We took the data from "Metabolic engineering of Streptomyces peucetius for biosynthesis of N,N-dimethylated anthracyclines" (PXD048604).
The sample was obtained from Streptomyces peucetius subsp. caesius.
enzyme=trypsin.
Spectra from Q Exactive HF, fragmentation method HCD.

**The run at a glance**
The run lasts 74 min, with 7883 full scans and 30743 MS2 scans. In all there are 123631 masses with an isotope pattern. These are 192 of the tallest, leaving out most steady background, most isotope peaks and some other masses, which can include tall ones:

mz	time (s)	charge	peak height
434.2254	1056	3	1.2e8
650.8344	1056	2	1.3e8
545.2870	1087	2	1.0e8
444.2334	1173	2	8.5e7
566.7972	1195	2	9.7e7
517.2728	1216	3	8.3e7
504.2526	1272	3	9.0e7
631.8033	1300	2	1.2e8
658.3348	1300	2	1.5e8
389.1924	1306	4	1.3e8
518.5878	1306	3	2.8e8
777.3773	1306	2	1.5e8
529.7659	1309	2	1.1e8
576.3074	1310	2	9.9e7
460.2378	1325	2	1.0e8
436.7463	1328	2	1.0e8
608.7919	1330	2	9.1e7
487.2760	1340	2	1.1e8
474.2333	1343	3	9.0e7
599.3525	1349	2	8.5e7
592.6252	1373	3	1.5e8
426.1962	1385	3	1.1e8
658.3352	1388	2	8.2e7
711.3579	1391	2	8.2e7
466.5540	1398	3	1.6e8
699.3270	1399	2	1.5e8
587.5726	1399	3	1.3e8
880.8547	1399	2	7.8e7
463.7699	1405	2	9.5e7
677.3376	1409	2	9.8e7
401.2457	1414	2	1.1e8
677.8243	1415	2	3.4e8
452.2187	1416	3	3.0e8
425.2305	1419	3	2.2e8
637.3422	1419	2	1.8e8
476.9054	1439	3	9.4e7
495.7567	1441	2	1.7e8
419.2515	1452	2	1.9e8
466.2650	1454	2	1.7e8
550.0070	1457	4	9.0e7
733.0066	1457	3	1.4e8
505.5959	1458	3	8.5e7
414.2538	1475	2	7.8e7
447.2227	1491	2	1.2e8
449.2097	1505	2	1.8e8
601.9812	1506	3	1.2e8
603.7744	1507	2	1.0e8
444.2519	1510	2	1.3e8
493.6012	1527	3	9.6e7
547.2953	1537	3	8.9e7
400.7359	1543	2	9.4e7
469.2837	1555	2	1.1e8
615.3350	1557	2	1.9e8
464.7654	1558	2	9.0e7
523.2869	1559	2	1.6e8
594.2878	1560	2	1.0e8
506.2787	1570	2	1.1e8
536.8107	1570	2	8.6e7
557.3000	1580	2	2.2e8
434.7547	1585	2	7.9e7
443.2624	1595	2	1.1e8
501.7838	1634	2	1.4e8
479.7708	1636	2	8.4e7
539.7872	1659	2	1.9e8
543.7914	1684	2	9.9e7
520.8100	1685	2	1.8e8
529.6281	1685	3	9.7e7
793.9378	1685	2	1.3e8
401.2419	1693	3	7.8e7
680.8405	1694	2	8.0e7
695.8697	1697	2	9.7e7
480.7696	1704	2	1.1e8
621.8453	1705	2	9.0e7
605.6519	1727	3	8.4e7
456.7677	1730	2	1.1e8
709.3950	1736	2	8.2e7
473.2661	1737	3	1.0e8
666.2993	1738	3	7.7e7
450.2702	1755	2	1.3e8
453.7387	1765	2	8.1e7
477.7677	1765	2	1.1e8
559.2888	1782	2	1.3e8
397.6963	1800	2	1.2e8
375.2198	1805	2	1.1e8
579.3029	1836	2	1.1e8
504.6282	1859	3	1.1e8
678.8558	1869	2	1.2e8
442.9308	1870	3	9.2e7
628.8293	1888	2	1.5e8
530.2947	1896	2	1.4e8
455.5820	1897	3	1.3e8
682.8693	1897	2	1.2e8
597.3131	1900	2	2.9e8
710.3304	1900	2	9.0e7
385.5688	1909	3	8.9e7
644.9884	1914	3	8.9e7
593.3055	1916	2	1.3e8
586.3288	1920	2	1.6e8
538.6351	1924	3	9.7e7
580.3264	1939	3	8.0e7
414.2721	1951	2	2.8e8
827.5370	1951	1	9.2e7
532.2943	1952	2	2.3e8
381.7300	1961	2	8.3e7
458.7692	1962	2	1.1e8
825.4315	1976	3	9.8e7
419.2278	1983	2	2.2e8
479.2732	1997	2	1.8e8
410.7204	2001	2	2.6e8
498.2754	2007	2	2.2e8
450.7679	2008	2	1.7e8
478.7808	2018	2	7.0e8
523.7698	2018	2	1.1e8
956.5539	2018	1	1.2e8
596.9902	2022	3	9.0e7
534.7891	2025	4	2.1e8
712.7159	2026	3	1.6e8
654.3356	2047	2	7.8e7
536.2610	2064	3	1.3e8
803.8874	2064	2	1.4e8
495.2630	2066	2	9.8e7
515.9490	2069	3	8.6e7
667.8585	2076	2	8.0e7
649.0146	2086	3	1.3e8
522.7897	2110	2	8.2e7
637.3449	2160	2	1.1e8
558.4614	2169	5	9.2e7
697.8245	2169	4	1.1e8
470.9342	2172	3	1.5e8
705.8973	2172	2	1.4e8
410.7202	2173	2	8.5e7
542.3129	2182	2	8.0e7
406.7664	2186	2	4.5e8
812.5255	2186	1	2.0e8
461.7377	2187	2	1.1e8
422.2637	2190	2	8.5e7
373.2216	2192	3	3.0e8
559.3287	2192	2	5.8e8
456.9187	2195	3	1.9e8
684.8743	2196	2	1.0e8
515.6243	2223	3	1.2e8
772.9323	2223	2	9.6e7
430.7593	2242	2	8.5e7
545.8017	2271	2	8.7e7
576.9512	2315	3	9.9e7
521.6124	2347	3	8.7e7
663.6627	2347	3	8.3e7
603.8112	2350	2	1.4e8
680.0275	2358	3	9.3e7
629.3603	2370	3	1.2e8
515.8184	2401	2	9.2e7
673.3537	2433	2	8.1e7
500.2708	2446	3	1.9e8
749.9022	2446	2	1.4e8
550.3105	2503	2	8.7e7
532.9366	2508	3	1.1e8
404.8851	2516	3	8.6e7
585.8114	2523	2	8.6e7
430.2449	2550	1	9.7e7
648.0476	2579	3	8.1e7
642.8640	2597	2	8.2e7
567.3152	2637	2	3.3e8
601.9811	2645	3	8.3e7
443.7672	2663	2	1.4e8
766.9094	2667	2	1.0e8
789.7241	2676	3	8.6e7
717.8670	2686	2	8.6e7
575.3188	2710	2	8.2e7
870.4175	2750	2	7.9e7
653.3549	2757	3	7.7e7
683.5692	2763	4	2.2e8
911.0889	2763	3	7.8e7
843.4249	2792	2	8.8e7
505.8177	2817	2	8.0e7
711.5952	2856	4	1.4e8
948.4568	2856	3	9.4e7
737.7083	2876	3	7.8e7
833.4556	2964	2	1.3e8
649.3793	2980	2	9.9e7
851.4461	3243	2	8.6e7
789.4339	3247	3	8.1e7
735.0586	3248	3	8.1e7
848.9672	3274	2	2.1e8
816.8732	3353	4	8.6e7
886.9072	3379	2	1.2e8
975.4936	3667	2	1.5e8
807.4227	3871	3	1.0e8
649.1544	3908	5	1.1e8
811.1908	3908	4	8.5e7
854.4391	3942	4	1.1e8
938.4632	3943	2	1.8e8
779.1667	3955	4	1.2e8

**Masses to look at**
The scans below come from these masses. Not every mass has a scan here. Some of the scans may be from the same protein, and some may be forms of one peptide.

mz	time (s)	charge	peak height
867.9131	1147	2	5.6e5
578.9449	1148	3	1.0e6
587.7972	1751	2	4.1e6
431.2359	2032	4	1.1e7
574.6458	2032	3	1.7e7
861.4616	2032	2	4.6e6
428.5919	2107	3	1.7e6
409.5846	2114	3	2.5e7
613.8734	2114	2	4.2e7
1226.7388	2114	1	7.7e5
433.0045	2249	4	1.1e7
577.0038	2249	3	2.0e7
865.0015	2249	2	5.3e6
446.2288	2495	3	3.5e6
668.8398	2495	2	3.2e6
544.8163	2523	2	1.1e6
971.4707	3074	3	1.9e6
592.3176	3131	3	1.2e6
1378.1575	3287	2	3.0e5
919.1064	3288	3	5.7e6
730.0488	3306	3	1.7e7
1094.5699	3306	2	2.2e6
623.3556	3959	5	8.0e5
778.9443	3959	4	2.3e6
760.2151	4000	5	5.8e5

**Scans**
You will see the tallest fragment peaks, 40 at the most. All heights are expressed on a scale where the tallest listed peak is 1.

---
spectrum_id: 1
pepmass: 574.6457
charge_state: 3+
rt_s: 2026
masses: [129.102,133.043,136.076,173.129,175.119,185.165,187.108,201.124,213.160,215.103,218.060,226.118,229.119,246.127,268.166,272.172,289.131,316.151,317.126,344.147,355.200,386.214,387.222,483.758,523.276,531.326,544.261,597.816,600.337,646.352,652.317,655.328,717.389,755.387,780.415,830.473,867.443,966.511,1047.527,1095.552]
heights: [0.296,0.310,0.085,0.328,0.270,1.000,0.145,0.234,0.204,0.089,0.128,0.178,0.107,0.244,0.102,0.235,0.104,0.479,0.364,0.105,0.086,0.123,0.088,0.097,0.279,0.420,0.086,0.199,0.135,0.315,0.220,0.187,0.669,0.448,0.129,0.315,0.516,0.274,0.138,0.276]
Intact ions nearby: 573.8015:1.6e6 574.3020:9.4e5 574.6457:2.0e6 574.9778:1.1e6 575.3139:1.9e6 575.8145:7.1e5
Interpreted peaks: 185.165 [a2]; 867.443 [y7]; 316.151 [int. SLD]; 755.387 [y13²⁺]; 173.129 [int. IS-CO]; 523.276 [y4]; 1095.552 [y9]; 966.511 [y8]; 175.119 [y1]; 272.172 [y2]; 201.124 [int. IS]; 652.317 [y5]; 213.160 [b2]; 597.816 [y10²⁺]; 655.328 [y11²⁺]; 187.108 [int. VS]; 780.415 [y6]; 386.214 [y3]; 229.119 [int. LD]; 344.147 [int. DVE]; 483.758 [y8²⁺]; 215.103 [int. DV]
Top candidate: VISLDVEVSKEHNPR [99%]
Source protein: Ribosome hibernation promoting factor (raiA, A0ABY6I600)

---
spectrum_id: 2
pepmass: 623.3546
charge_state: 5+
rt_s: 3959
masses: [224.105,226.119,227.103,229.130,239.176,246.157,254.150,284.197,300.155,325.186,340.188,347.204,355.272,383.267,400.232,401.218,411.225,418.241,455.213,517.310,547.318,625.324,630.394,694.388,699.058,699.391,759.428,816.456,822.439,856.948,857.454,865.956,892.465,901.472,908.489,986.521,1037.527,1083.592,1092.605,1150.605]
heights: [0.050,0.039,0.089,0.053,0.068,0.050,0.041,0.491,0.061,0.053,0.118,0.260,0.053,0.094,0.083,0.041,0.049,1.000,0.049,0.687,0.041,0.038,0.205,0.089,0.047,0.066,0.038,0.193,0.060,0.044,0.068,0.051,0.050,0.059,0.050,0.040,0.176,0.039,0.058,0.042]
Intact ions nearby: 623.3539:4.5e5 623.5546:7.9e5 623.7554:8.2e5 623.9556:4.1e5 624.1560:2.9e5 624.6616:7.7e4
Interpreted peaks: 418.241 [y4]; 517.310 [y5]; 284.197 [b3]; 347.204 [y3]; 630.394 [y6]; 816.456 [y8]; 340.188 [int. LPE]; 383.267 [b4]; 227.103 [int. PE]; 400.232 [y4-H2O]; 300.155 [int. LGE]; 1092.605 [b21²⁺]; 229.130 [y2-NH3]; 325.186 [int. PNI]; 355.272 [a4]; 246.157 [y2]; 411.225 [int. PELA]; 401.218 [y4-NH3]; 1083.592 [b21-H2O²⁺]
Top candidate: GLIVPNIKDAHDKTLPELASALGELVATAR [90%]

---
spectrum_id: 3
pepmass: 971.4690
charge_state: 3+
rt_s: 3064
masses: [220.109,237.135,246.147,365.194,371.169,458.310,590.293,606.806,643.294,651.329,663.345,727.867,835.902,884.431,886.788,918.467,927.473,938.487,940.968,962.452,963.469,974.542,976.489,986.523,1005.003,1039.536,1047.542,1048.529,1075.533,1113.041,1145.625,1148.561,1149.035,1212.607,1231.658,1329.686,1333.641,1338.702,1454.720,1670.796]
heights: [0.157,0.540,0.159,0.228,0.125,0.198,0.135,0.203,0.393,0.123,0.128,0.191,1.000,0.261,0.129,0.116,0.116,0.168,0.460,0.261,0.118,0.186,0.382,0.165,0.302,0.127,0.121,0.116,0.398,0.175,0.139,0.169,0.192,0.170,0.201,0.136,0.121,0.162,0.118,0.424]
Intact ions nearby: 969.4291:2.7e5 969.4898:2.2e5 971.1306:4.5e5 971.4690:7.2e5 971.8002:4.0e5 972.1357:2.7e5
Interpreted peaks: 835.902 [b14²⁺]; 940.968 [b16²⁺]; 1670.796 [b14]; 1075.533 [b9]; 643.294 [b5]; 976.489 [b17²⁺]; 1005.003 [b18²⁺]; 962.452 [b8]; 884.431 [b15²⁺]; 606.806 [b10²⁺]; 727.867 [b12²⁺]; 1113.041 [b20²⁺]; 1212.607 [b10]; 1148.561 [b21²⁺]; 246.147 [y3]; 663.345 [b11²⁺]; 1047.542 [a9]; 1333.641 [b27²⁺]; 1454.720 [b12]; 1048.529 [b19²⁺]
Top candidate: RHAYDYGVIHLETDPLAGSEAGGAGGALGG picked at isotope +1 [90%]
Source protein: Ribosome hibernation promoting factor (raiA, A0ABY6I600)

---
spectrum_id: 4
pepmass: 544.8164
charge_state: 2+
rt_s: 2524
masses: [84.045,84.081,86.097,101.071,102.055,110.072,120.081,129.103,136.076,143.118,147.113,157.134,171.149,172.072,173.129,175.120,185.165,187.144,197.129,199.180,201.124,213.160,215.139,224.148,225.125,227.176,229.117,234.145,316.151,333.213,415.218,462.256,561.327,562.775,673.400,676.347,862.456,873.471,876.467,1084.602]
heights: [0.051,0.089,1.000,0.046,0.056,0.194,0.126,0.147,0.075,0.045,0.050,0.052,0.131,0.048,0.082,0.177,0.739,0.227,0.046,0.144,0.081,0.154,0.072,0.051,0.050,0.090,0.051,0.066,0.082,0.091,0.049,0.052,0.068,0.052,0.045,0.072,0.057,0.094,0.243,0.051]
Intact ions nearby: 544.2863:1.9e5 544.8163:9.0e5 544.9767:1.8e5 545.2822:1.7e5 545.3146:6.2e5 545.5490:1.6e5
Relative to scan 1, the neutral mass is about 633.30 Da lighter. Recurring here: that scan's b2. Shifted by that mass: scan 1's y6 to 147.113 (y1 here), y7 to 234.145 (y2 here), y8 to 333.213 (y3 here), y9 to 462.256 (y4 here).
Interpreted peaks: 86.097 [L/I immonium]; 185.165 [a2]; 876.467 [y8]; 213.160 [b2]; 129.103 [y1-H2O]; 333.213 [y3]; 84.081 [K-NH3 immonium]; 316.151 [int. SLD]; 173.129 [int. IS-CO]; 201.124 [int. IS]; 676.347 [y6]; 561.327 [y5]; 234.145 [y2]; 102.055 [E immonium]; 462.256 [y4]; 229.117 [int. LD]; 84.045 [E-H2O immonium]; 147.113 [y1]; 415.218 [int. SLDV]
Top candidate: VISLDVEVSK [99%]
Source protein: Ribosome hibernation promoting factor (raiA, A0ABY6I600)

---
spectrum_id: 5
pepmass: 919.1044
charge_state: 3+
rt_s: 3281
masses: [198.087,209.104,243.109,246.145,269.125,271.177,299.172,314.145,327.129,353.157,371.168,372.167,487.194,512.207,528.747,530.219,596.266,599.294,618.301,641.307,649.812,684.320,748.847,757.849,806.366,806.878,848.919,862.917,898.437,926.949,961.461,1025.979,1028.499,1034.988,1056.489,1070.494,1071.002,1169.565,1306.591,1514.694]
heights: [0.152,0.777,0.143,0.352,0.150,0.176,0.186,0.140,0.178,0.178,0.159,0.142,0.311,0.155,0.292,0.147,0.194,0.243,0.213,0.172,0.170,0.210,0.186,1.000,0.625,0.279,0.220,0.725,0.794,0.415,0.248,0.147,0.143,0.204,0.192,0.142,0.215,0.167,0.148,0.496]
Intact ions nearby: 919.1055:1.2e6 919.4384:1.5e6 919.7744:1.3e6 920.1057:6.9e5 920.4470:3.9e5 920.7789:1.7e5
Interpreted peaks: 757.849 [b13²⁺]; 898.437 [b16²⁺]; 209.104 [b2]; 862.917 [b15²⁺]; 806.366 [b14²⁺]; 1514.694 [b13]; 926.949 [b17²⁺]; 246.145 [y3]; 487.194 [b4]; 528.747 [b9²⁺]; 961.461 [b18-H2O²⁺]; 1071.002 [b20²⁺ 13C]; 1034.988 [b19²⁺]; 1056.489 [b9]; 299.172 [y4-H2O]; 748.847 [b13-H2O²⁺]; 649.812 [b11²⁺]; 1169.565 [b10]; 1025.979 [b19-H2O²⁺]; 1028.499 [a9]; 243.109 [int. GGAG]; 372.167 [b3]; 1070.494 [b20²⁺]
Top candidate: HAYDYGVIHLETDPLAGSEAGGAGGALGG [99%]
Source protein: Ribosome hibernation promoting factor (raiA, A0ABY6I600)

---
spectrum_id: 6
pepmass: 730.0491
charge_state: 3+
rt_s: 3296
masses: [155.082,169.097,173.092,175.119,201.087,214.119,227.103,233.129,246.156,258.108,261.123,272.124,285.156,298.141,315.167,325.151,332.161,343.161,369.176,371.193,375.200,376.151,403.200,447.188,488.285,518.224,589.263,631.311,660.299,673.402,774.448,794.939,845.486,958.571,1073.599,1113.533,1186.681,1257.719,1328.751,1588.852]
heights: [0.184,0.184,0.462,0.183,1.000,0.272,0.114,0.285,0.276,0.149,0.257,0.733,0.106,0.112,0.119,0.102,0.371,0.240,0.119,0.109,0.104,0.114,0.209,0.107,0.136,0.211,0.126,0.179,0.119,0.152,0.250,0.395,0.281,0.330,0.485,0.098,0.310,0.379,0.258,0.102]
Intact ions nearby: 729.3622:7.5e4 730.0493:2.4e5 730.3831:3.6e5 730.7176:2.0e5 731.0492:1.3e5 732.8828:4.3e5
Interpreted peaks: 201.087 [b2]; 272.124 [b3]; 1073.599 [y10]; 173.092 [a2]; 794.939 [y15²⁺]; 1257.719 [y12]; 332.161 [int. PYA]; 958.571 [y9]; 1186.681 [y11]; 233.129 [int. PY-CO]; 845.486 [y8]; 246.156 [y2]; 214.119 [int. AAA]; 1328.751 [y13]; 261.123 [int. PY]; 774.448 [y7]; 343.161 [b4]; 403.200 [int. PYAA]; 175.119 [y1]; 631.311 [int. PYAALD]; 673.402 [y6]; 258.108 [int. AAD]; 488.285 [y4]; 315.167 [a4]; 376.151 [int. DPY]; 371.193 [int. AALD]; 447.188 [int. ADPY]; 285.156 [int. AAAA]; 375.200 [y3]; 325.151 [b4-H2O]
Top candidate: AEAAAADPYAALDLATGKLEAR [99%]
Source protein: Ribosome hibernation promoting factor (raiA, A0ABY6I600)

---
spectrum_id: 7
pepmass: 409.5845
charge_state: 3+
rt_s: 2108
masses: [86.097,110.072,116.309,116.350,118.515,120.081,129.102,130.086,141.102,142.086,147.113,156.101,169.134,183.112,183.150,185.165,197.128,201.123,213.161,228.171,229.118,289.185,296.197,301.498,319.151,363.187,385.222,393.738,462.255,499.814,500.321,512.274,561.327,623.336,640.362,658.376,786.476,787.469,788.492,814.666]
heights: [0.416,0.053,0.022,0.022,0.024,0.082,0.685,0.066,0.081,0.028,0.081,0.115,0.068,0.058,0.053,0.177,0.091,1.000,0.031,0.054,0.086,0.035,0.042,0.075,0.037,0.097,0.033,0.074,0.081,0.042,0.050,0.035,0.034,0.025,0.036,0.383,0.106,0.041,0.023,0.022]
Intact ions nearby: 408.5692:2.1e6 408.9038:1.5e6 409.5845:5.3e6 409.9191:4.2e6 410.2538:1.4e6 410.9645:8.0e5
Interpreted peaks: 201.123 [a2]; 129.102 [y1-H2O]; 86.097 [L/I immonium]; 658.376 [y6]; 185.165 [int. LV-CO]; 786.476 [y7]; 363.187 [y3]; 197.128 [int. PV]; 229.118 [b2]; 462.255 [y4]; 147.113 [y1]; 393.738 [y7²⁺]; 169.134 [int. PV-CO]; 130.086 [y1-NH3]; 228.171 [int. VK]; 499.814 [y9²⁺]; 296.197 [int. PVV]; 640.362 [y6-H2O]; 512.274 [int. PVVSE]; 561.327 [y5]; 385.222 [y7-NH3²⁺]; 213.161 [int. LV]
Top candidate: DILVKPVVSEK [99%]

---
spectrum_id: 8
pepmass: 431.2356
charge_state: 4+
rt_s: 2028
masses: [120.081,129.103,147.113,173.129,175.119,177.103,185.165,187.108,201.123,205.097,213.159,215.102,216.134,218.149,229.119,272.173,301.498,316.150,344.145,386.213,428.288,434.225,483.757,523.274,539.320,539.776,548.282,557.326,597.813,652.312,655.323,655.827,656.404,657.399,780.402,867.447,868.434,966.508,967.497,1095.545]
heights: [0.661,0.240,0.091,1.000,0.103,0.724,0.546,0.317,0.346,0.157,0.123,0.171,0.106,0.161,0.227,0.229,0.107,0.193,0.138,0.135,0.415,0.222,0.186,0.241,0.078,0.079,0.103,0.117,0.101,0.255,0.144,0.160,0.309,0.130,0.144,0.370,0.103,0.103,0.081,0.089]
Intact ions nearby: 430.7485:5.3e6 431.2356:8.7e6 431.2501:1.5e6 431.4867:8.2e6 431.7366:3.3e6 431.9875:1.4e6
Same neutral mass as scan 1, at another charge and at about the same time. The peaks in common include scan 1's y5, y6, y7, y8, y8²⁺, y9, y10²⁺ and y11²⁺.
Interpreted peaks: 185.165 [a2]; 867.447 [y7]; 652.312 [y5]; 523.274 [y4]; 272.173 [y2]; 434.225 [y7²⁺]; 316.150 [int. SLD]; 483.757 [y8²⁺]; 655.827 [y11²⁺ 13C]; 655.323 [y11²⁺]; 780.402 [y6]; 344.145 [int. DVE]; 386.213 [y3]; 213.159 [b2]; 966.508 [y8]; 548.282 [y9²⁺]; 175.119 [y1]; 597.813 [y10²⁺]; 1095.545 [y9]; 539.776 [y9-NH3²⁺]
Top candidate: VISLDVEVSKEHNPR [99%]
Source protein: Ribosome hibernation promoting factor (raiA, A0ABY6I600)

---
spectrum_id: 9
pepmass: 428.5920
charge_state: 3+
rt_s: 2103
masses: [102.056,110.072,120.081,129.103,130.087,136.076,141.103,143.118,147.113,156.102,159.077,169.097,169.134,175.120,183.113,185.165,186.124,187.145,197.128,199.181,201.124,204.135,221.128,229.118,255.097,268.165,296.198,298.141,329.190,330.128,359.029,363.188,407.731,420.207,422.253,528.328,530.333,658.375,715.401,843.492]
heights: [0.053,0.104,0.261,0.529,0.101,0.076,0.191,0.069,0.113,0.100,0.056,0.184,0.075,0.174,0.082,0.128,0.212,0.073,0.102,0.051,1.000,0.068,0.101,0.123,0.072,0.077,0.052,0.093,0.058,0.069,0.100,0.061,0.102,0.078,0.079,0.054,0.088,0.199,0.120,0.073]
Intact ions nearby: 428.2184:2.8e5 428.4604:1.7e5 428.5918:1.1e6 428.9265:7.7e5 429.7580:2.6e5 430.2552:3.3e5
Compared with scan 7, this peptide measures about 57.02 Da heavier. Recurring here: scan 7's b2, y1, y3 and y6. Moved by the same mass, divided by the ion's charge: that scan's y7 to 843.492, y7²⁺ to 422.253, y9²⁺ to 528.328.
Interpreted peaks: 201.124 [a2]; 129.103 [y1-H2O]; 658.375 [y6]; 229.118 [b2]; 147.113 [y1]; 130.087 [y1-NH3]; 422.253 [y7²⁺]; 843.492 [y7]; 363.188 [y3]; 528.328 [y9²⁺]; 102.056 [E immonium]; 296.198 [int. PVV]
Top candidate: DILVK[+57.0215]PVVSEK [70%]; something else [30%]

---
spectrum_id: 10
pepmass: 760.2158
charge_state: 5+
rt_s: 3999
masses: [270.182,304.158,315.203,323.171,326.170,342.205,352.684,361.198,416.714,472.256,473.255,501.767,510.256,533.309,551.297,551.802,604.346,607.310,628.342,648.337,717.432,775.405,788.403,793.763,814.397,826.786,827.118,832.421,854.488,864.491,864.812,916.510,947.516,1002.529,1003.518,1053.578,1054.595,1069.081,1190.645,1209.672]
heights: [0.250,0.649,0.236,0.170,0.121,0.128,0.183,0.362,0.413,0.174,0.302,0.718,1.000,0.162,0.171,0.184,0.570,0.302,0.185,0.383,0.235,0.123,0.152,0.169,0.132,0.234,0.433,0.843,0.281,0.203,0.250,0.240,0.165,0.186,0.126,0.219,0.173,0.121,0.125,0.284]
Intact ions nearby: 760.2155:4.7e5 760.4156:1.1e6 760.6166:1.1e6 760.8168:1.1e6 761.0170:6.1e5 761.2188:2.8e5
Interpreted peaks: 510.256 [b5-CH4SO]; 832.421 [b8-CH4SO]; 604.346 [y6]; 607.310 [b6-CH4SO]; 1209.672 [y12]; 854.488 [y8]; 315.203 [y3]; 717.432 [y7]; 1053.578 [y10]; 1002.529 [b10-CH4SO]; 533.309 [y5]
Top candidate: TM[+15.9949]PDLPPQIGVLVELDKPN[+0.9840]AEIAKGVAQHIAAFAPK picked at isotope +1 [40%]; TM[+15.9949]PDLPPQ[+0.9840]IGVLVELDKPNAEIAKGVAQHIAAFAPK picked at isotope +1 [15%]; TM[+15.9949]PDLPPQIGVLVELDKPNAEIAKGVAQHIAAFAPK picked at isotope +2 [5%]; something else [40%]

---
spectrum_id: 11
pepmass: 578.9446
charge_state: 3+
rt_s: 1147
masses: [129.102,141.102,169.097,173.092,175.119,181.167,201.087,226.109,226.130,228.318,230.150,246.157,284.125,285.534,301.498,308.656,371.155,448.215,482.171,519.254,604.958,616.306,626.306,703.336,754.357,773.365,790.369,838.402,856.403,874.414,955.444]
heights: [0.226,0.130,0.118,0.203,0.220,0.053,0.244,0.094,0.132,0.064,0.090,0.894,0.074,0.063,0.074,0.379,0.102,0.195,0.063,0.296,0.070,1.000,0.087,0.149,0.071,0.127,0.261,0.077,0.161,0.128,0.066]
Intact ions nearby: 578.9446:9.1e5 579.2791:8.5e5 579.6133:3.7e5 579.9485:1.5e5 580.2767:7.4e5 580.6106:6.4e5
Interpreted peaks: 616.306 [y6]; 246.157 [y2]; 308.656 [y6²⁺]; 519.254 [y5]; 790.369 [y8]; 201.087 [b2]; 175.119 [y1]; 173.092 [a2]; 448.215 [y4]; 856.403 [b8-H2O]; 703.336 [y7]; 141.102 [int. PA-CO]; 874.414 [b8]; 773.365 [b7]; 169.097 [int. PA]; 371.155 [int. PASD]; 230.150 [int. TK]; 626.306 [b6-H2O]; 284.125 [b3-H2O]
Top candidate: AETKVDETASSPASDAR [99%]

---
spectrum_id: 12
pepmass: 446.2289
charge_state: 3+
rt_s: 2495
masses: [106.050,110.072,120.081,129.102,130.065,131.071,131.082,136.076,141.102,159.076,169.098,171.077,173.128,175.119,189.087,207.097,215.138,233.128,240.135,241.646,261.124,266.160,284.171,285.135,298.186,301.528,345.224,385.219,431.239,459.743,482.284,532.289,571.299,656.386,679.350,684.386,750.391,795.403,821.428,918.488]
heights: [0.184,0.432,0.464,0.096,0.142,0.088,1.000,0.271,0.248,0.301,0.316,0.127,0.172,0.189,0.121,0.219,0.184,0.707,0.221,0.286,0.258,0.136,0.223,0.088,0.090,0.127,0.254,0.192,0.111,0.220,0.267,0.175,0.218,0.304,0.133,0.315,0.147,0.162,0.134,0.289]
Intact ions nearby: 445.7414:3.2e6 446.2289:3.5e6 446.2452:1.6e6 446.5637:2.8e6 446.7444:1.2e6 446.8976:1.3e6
Interpreted peaks: 131.082 [a2]; 233.128 [int. PY-CO]; 120.081 [F immonium]; 110.072 [H immonium]; 169.098 [int. AP]; 159.076 [b2]; 918.488 [y8]; 136.076 [Y immonium]; 261.124 [int. PY]; 141.102 [int. AP-CO]; 284.171 [y2]; 240.135 [int. PAA]; 459.743 [y8²⁺]; 532.289 [y4]; 750.391 [y6]; 266.160 [y2-H2O]; 821.428 [y7]; 679.350 [y5]; 431.239 [y3]; 129.102 [y1-H2O]; 285.135 [int. FH]
Top candidate: SAPYPAAFTFHK [99%]

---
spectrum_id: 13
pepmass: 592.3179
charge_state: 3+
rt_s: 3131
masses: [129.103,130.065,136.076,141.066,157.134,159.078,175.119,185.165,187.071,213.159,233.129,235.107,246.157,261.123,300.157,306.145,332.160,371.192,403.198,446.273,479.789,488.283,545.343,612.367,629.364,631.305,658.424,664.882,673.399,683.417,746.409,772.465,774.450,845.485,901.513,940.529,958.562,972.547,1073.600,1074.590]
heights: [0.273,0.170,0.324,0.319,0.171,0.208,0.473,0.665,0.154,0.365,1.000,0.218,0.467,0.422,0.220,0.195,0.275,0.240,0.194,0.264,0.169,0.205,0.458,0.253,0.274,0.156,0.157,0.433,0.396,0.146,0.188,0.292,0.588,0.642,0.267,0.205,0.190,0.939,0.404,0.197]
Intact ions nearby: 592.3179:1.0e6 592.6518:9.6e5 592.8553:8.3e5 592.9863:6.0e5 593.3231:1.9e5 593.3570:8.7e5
Against scan 6, the neutral mass is about 413.19 Da lighter. Shared peaks include scan 6's y1, y2, y4, y6, y7, y8, y9 and y10.
Interpreted peaks: 845.485 [y8]; 774.450 [y7]; 175.119 [y1]; 246.157 [y2]; 664.882 [y13²⁺]; 1073.600 [y10]; 673.399 [y6]; 136.076 [Y immonium]; 332.160 [int. PYA]; 629.364 [y12²⁺]; 371.192 [int. AALD]; 300.157 [int. ALD]; 159.078 [a2]; 488.283 [y4]; 306.145 [int. YAA]; 403.198 [int. PYAA]; 958.562 [y9]; 746.409 [y14²⁺]; 479.789 [y9²⁺]; 631.305 [int. PYAALD]; 187.071 [b2]
Top candidate: ADPYAALDLATGKLEAR [99%]
Source protein: Ribosome hibernation promoting factor (raiA, A0ABY6I600)

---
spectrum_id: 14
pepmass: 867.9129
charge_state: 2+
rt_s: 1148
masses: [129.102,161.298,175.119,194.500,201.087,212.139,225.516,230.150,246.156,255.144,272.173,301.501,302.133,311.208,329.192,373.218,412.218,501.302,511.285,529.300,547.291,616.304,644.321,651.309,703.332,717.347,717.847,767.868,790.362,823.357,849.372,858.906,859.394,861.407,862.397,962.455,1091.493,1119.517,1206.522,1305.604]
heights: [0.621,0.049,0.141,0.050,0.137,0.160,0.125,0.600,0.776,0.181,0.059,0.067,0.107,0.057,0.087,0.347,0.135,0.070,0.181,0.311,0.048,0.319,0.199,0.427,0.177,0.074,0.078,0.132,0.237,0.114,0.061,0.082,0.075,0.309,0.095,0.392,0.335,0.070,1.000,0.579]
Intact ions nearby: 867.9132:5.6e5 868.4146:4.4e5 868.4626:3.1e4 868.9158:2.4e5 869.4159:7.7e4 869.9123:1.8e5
Same neutral mass as scan 11, at another charge and at about the same time. The peaks in common include scan 11's b2, y1, y2, y6, y7 and y8.
Interpreted peaks: 1206.522 [y12]; 246.156 [y2]; 230.150 [int. TK]; 1305.604 [y13]; 962.455 [y10]; 1091.493 [y11]; 616.304 [y6]; 529.300 [b5]; 861.407 [y9]; 790.362 [y8]; 644.321 [b6]; 511.285 [b5-H2O]; 703.332 [y7]; 212.139 [int. TK-H2O]; 175.119 [y1]; 201.087 [b2]; 412.218 [b4-H2O]; 767.868 [y15²⁺]; 302.133 [b3]; 858.906 [prec-H2O²⁺]; 717.847 [y14²⁺ 13C]; 859.394 [prec-NH3²⁺]; 717.347 [y14²⁺]; 1119.517 [b11]; 501.302 [a5]
Top candidate: AETKVDETASSPASDAR [99%]

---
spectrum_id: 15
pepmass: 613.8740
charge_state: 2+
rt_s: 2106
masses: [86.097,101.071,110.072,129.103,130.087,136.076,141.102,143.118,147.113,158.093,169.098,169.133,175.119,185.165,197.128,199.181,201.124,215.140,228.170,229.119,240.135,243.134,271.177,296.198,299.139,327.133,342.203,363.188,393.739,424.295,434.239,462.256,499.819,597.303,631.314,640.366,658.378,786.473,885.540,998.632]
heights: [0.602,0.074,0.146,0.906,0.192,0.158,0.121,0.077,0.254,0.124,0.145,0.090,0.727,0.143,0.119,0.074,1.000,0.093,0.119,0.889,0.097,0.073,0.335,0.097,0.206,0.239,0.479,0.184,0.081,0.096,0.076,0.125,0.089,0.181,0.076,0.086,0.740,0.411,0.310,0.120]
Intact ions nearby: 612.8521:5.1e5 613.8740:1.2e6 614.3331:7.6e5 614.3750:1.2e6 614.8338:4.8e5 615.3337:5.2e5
Same neutral mass as scan 7, in a different charge state and at about the same time. Recurring here: scan 7's b2, y1, y3, y4, y6, y7, y7²⁺ and y9²⁺.
Interpreted peaks: 201.124 [a2]; 129.103 [y1-H2O]; 229.119 [b2]; 658.378 [y6]; 86.097 [L/I immonium]; 342.203 [b3]; 786.473 [y7]; 885.540 [y8]; 147.113 [y1]; 130.087 [y1-NH3]; 363.188 [y3]; 462.256 [y4]; 998.632 [y9]; 228.170 [int. VK]; 197.128 [int. PV]; 296.198 [int. PVV]; 424.295 [int. VKPV]; 169.133 [int. PV-CO]; 499.819 [y9²⁺]; 640.366 [y6-H2O]; 393.739 [y7²⁺]
Top candidate: DILVKPVVSEK [99%]

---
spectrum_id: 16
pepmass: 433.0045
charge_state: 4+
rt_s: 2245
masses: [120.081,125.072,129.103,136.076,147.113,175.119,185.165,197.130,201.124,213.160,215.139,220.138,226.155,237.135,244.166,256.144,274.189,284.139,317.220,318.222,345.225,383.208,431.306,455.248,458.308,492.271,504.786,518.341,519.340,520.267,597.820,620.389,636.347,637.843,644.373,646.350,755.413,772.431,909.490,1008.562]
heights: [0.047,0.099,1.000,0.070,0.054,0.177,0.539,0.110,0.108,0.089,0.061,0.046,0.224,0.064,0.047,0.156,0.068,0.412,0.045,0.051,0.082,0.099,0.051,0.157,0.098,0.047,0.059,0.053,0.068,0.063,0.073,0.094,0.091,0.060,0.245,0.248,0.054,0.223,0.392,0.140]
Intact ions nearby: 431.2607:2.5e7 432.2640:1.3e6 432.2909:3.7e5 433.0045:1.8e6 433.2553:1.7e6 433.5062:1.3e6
Interpreted peaks: 185.165 [a2]; 284.139 [int. PW]; 909.490 [y8]; 646.350 [y11²⁺]; 644.373 [y6]; 226.155 [int. PK]; 772.431 [y7]; 175.119 [y1]; 455.248 [y8²⁺]; 256.144 [int. PW-CO]; 1008.562 [y9]; 197.130 [int. VP]; 383.208 [int. PWV]; 458.308 [y4]; 636.347 [b11²⁺]; 213.160 [b2]; 345.225 [y3]; 597.820 [y10²⁺]; 274.189 [y2]; 237.135 [int. VH]; 520.267 [int. PWVH]; 637.843 [y11-NH3²⁺]; 504.786 [y9²⁺]; 755.413 [y7-NH3]
Top candidate: IVPKPWVHQGELAVR [99%]

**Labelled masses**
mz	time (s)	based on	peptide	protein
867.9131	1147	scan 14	AETKVDETASSPASDAR	-
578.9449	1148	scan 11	AETKVDETASSPASDAR	-
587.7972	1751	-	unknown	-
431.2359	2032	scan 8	VISLDVEVSKEHNPR	raiA
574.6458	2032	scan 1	VISLDVEVSKEHNPR	raiA
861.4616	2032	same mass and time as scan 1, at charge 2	VISLDVEVSKEHNPR	raiA
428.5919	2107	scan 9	DILVK[+57.0215]PVVSEK (uncertain)	-
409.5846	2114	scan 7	DILVKPVVSEK	-
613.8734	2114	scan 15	DILVKPVVSEK	-
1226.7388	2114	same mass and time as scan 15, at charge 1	DILVKPVVSEK	-
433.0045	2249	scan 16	IVPKPWVHQGELAVR	-
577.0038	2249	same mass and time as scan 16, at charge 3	IVPKPWVHQGELAVR	-
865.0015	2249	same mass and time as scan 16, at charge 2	IVPKPWVHQGELAVR	-
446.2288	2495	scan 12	SAPYPAAFTFHK	-
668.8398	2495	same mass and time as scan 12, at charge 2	SAPYPAAFTFHK	-
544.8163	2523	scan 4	VISLDVEVSK	raiA
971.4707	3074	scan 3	RHAYDYGVIHLETDPLAGSEAGGAGGALGG picked at isotope +1	raiA
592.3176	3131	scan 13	ADPYAALDLATGKLEAR	raiA
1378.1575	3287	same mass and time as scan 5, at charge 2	HAYDYGVIHLETDPLAGSEAGGAGGALGG	raiA
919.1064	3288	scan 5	HAYDYGVIHLETDPLAGSEAGGAGGALGG	raiA
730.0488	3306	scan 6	AEAAAADPYAALDLATGKLEAR	raiA
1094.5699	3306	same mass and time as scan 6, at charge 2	AEAAAADPYAALDLATGKLEAR	raiA
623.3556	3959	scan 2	GLIVPNIKDAHDKTLPELASALGELVATAR	-
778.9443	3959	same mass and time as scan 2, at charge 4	GLIVPNIKDAHDKTLPELASALGELVATAR	-
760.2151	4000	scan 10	TM[+15.9949]PDLPPQIGVLVELDKPN[+0.9840]AEIAKGVAQHIAAFAPK picked at isotope +1 (only a guess)	-

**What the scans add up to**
- Scans 1, 3, 4, 5, 6, 8 and 13: 6 peptides of Ribosome hibernation promoting factor (raiA, A0ABY6I600). These scans cover residues 36-50, 71-92 and 201-230 of its 230 residues.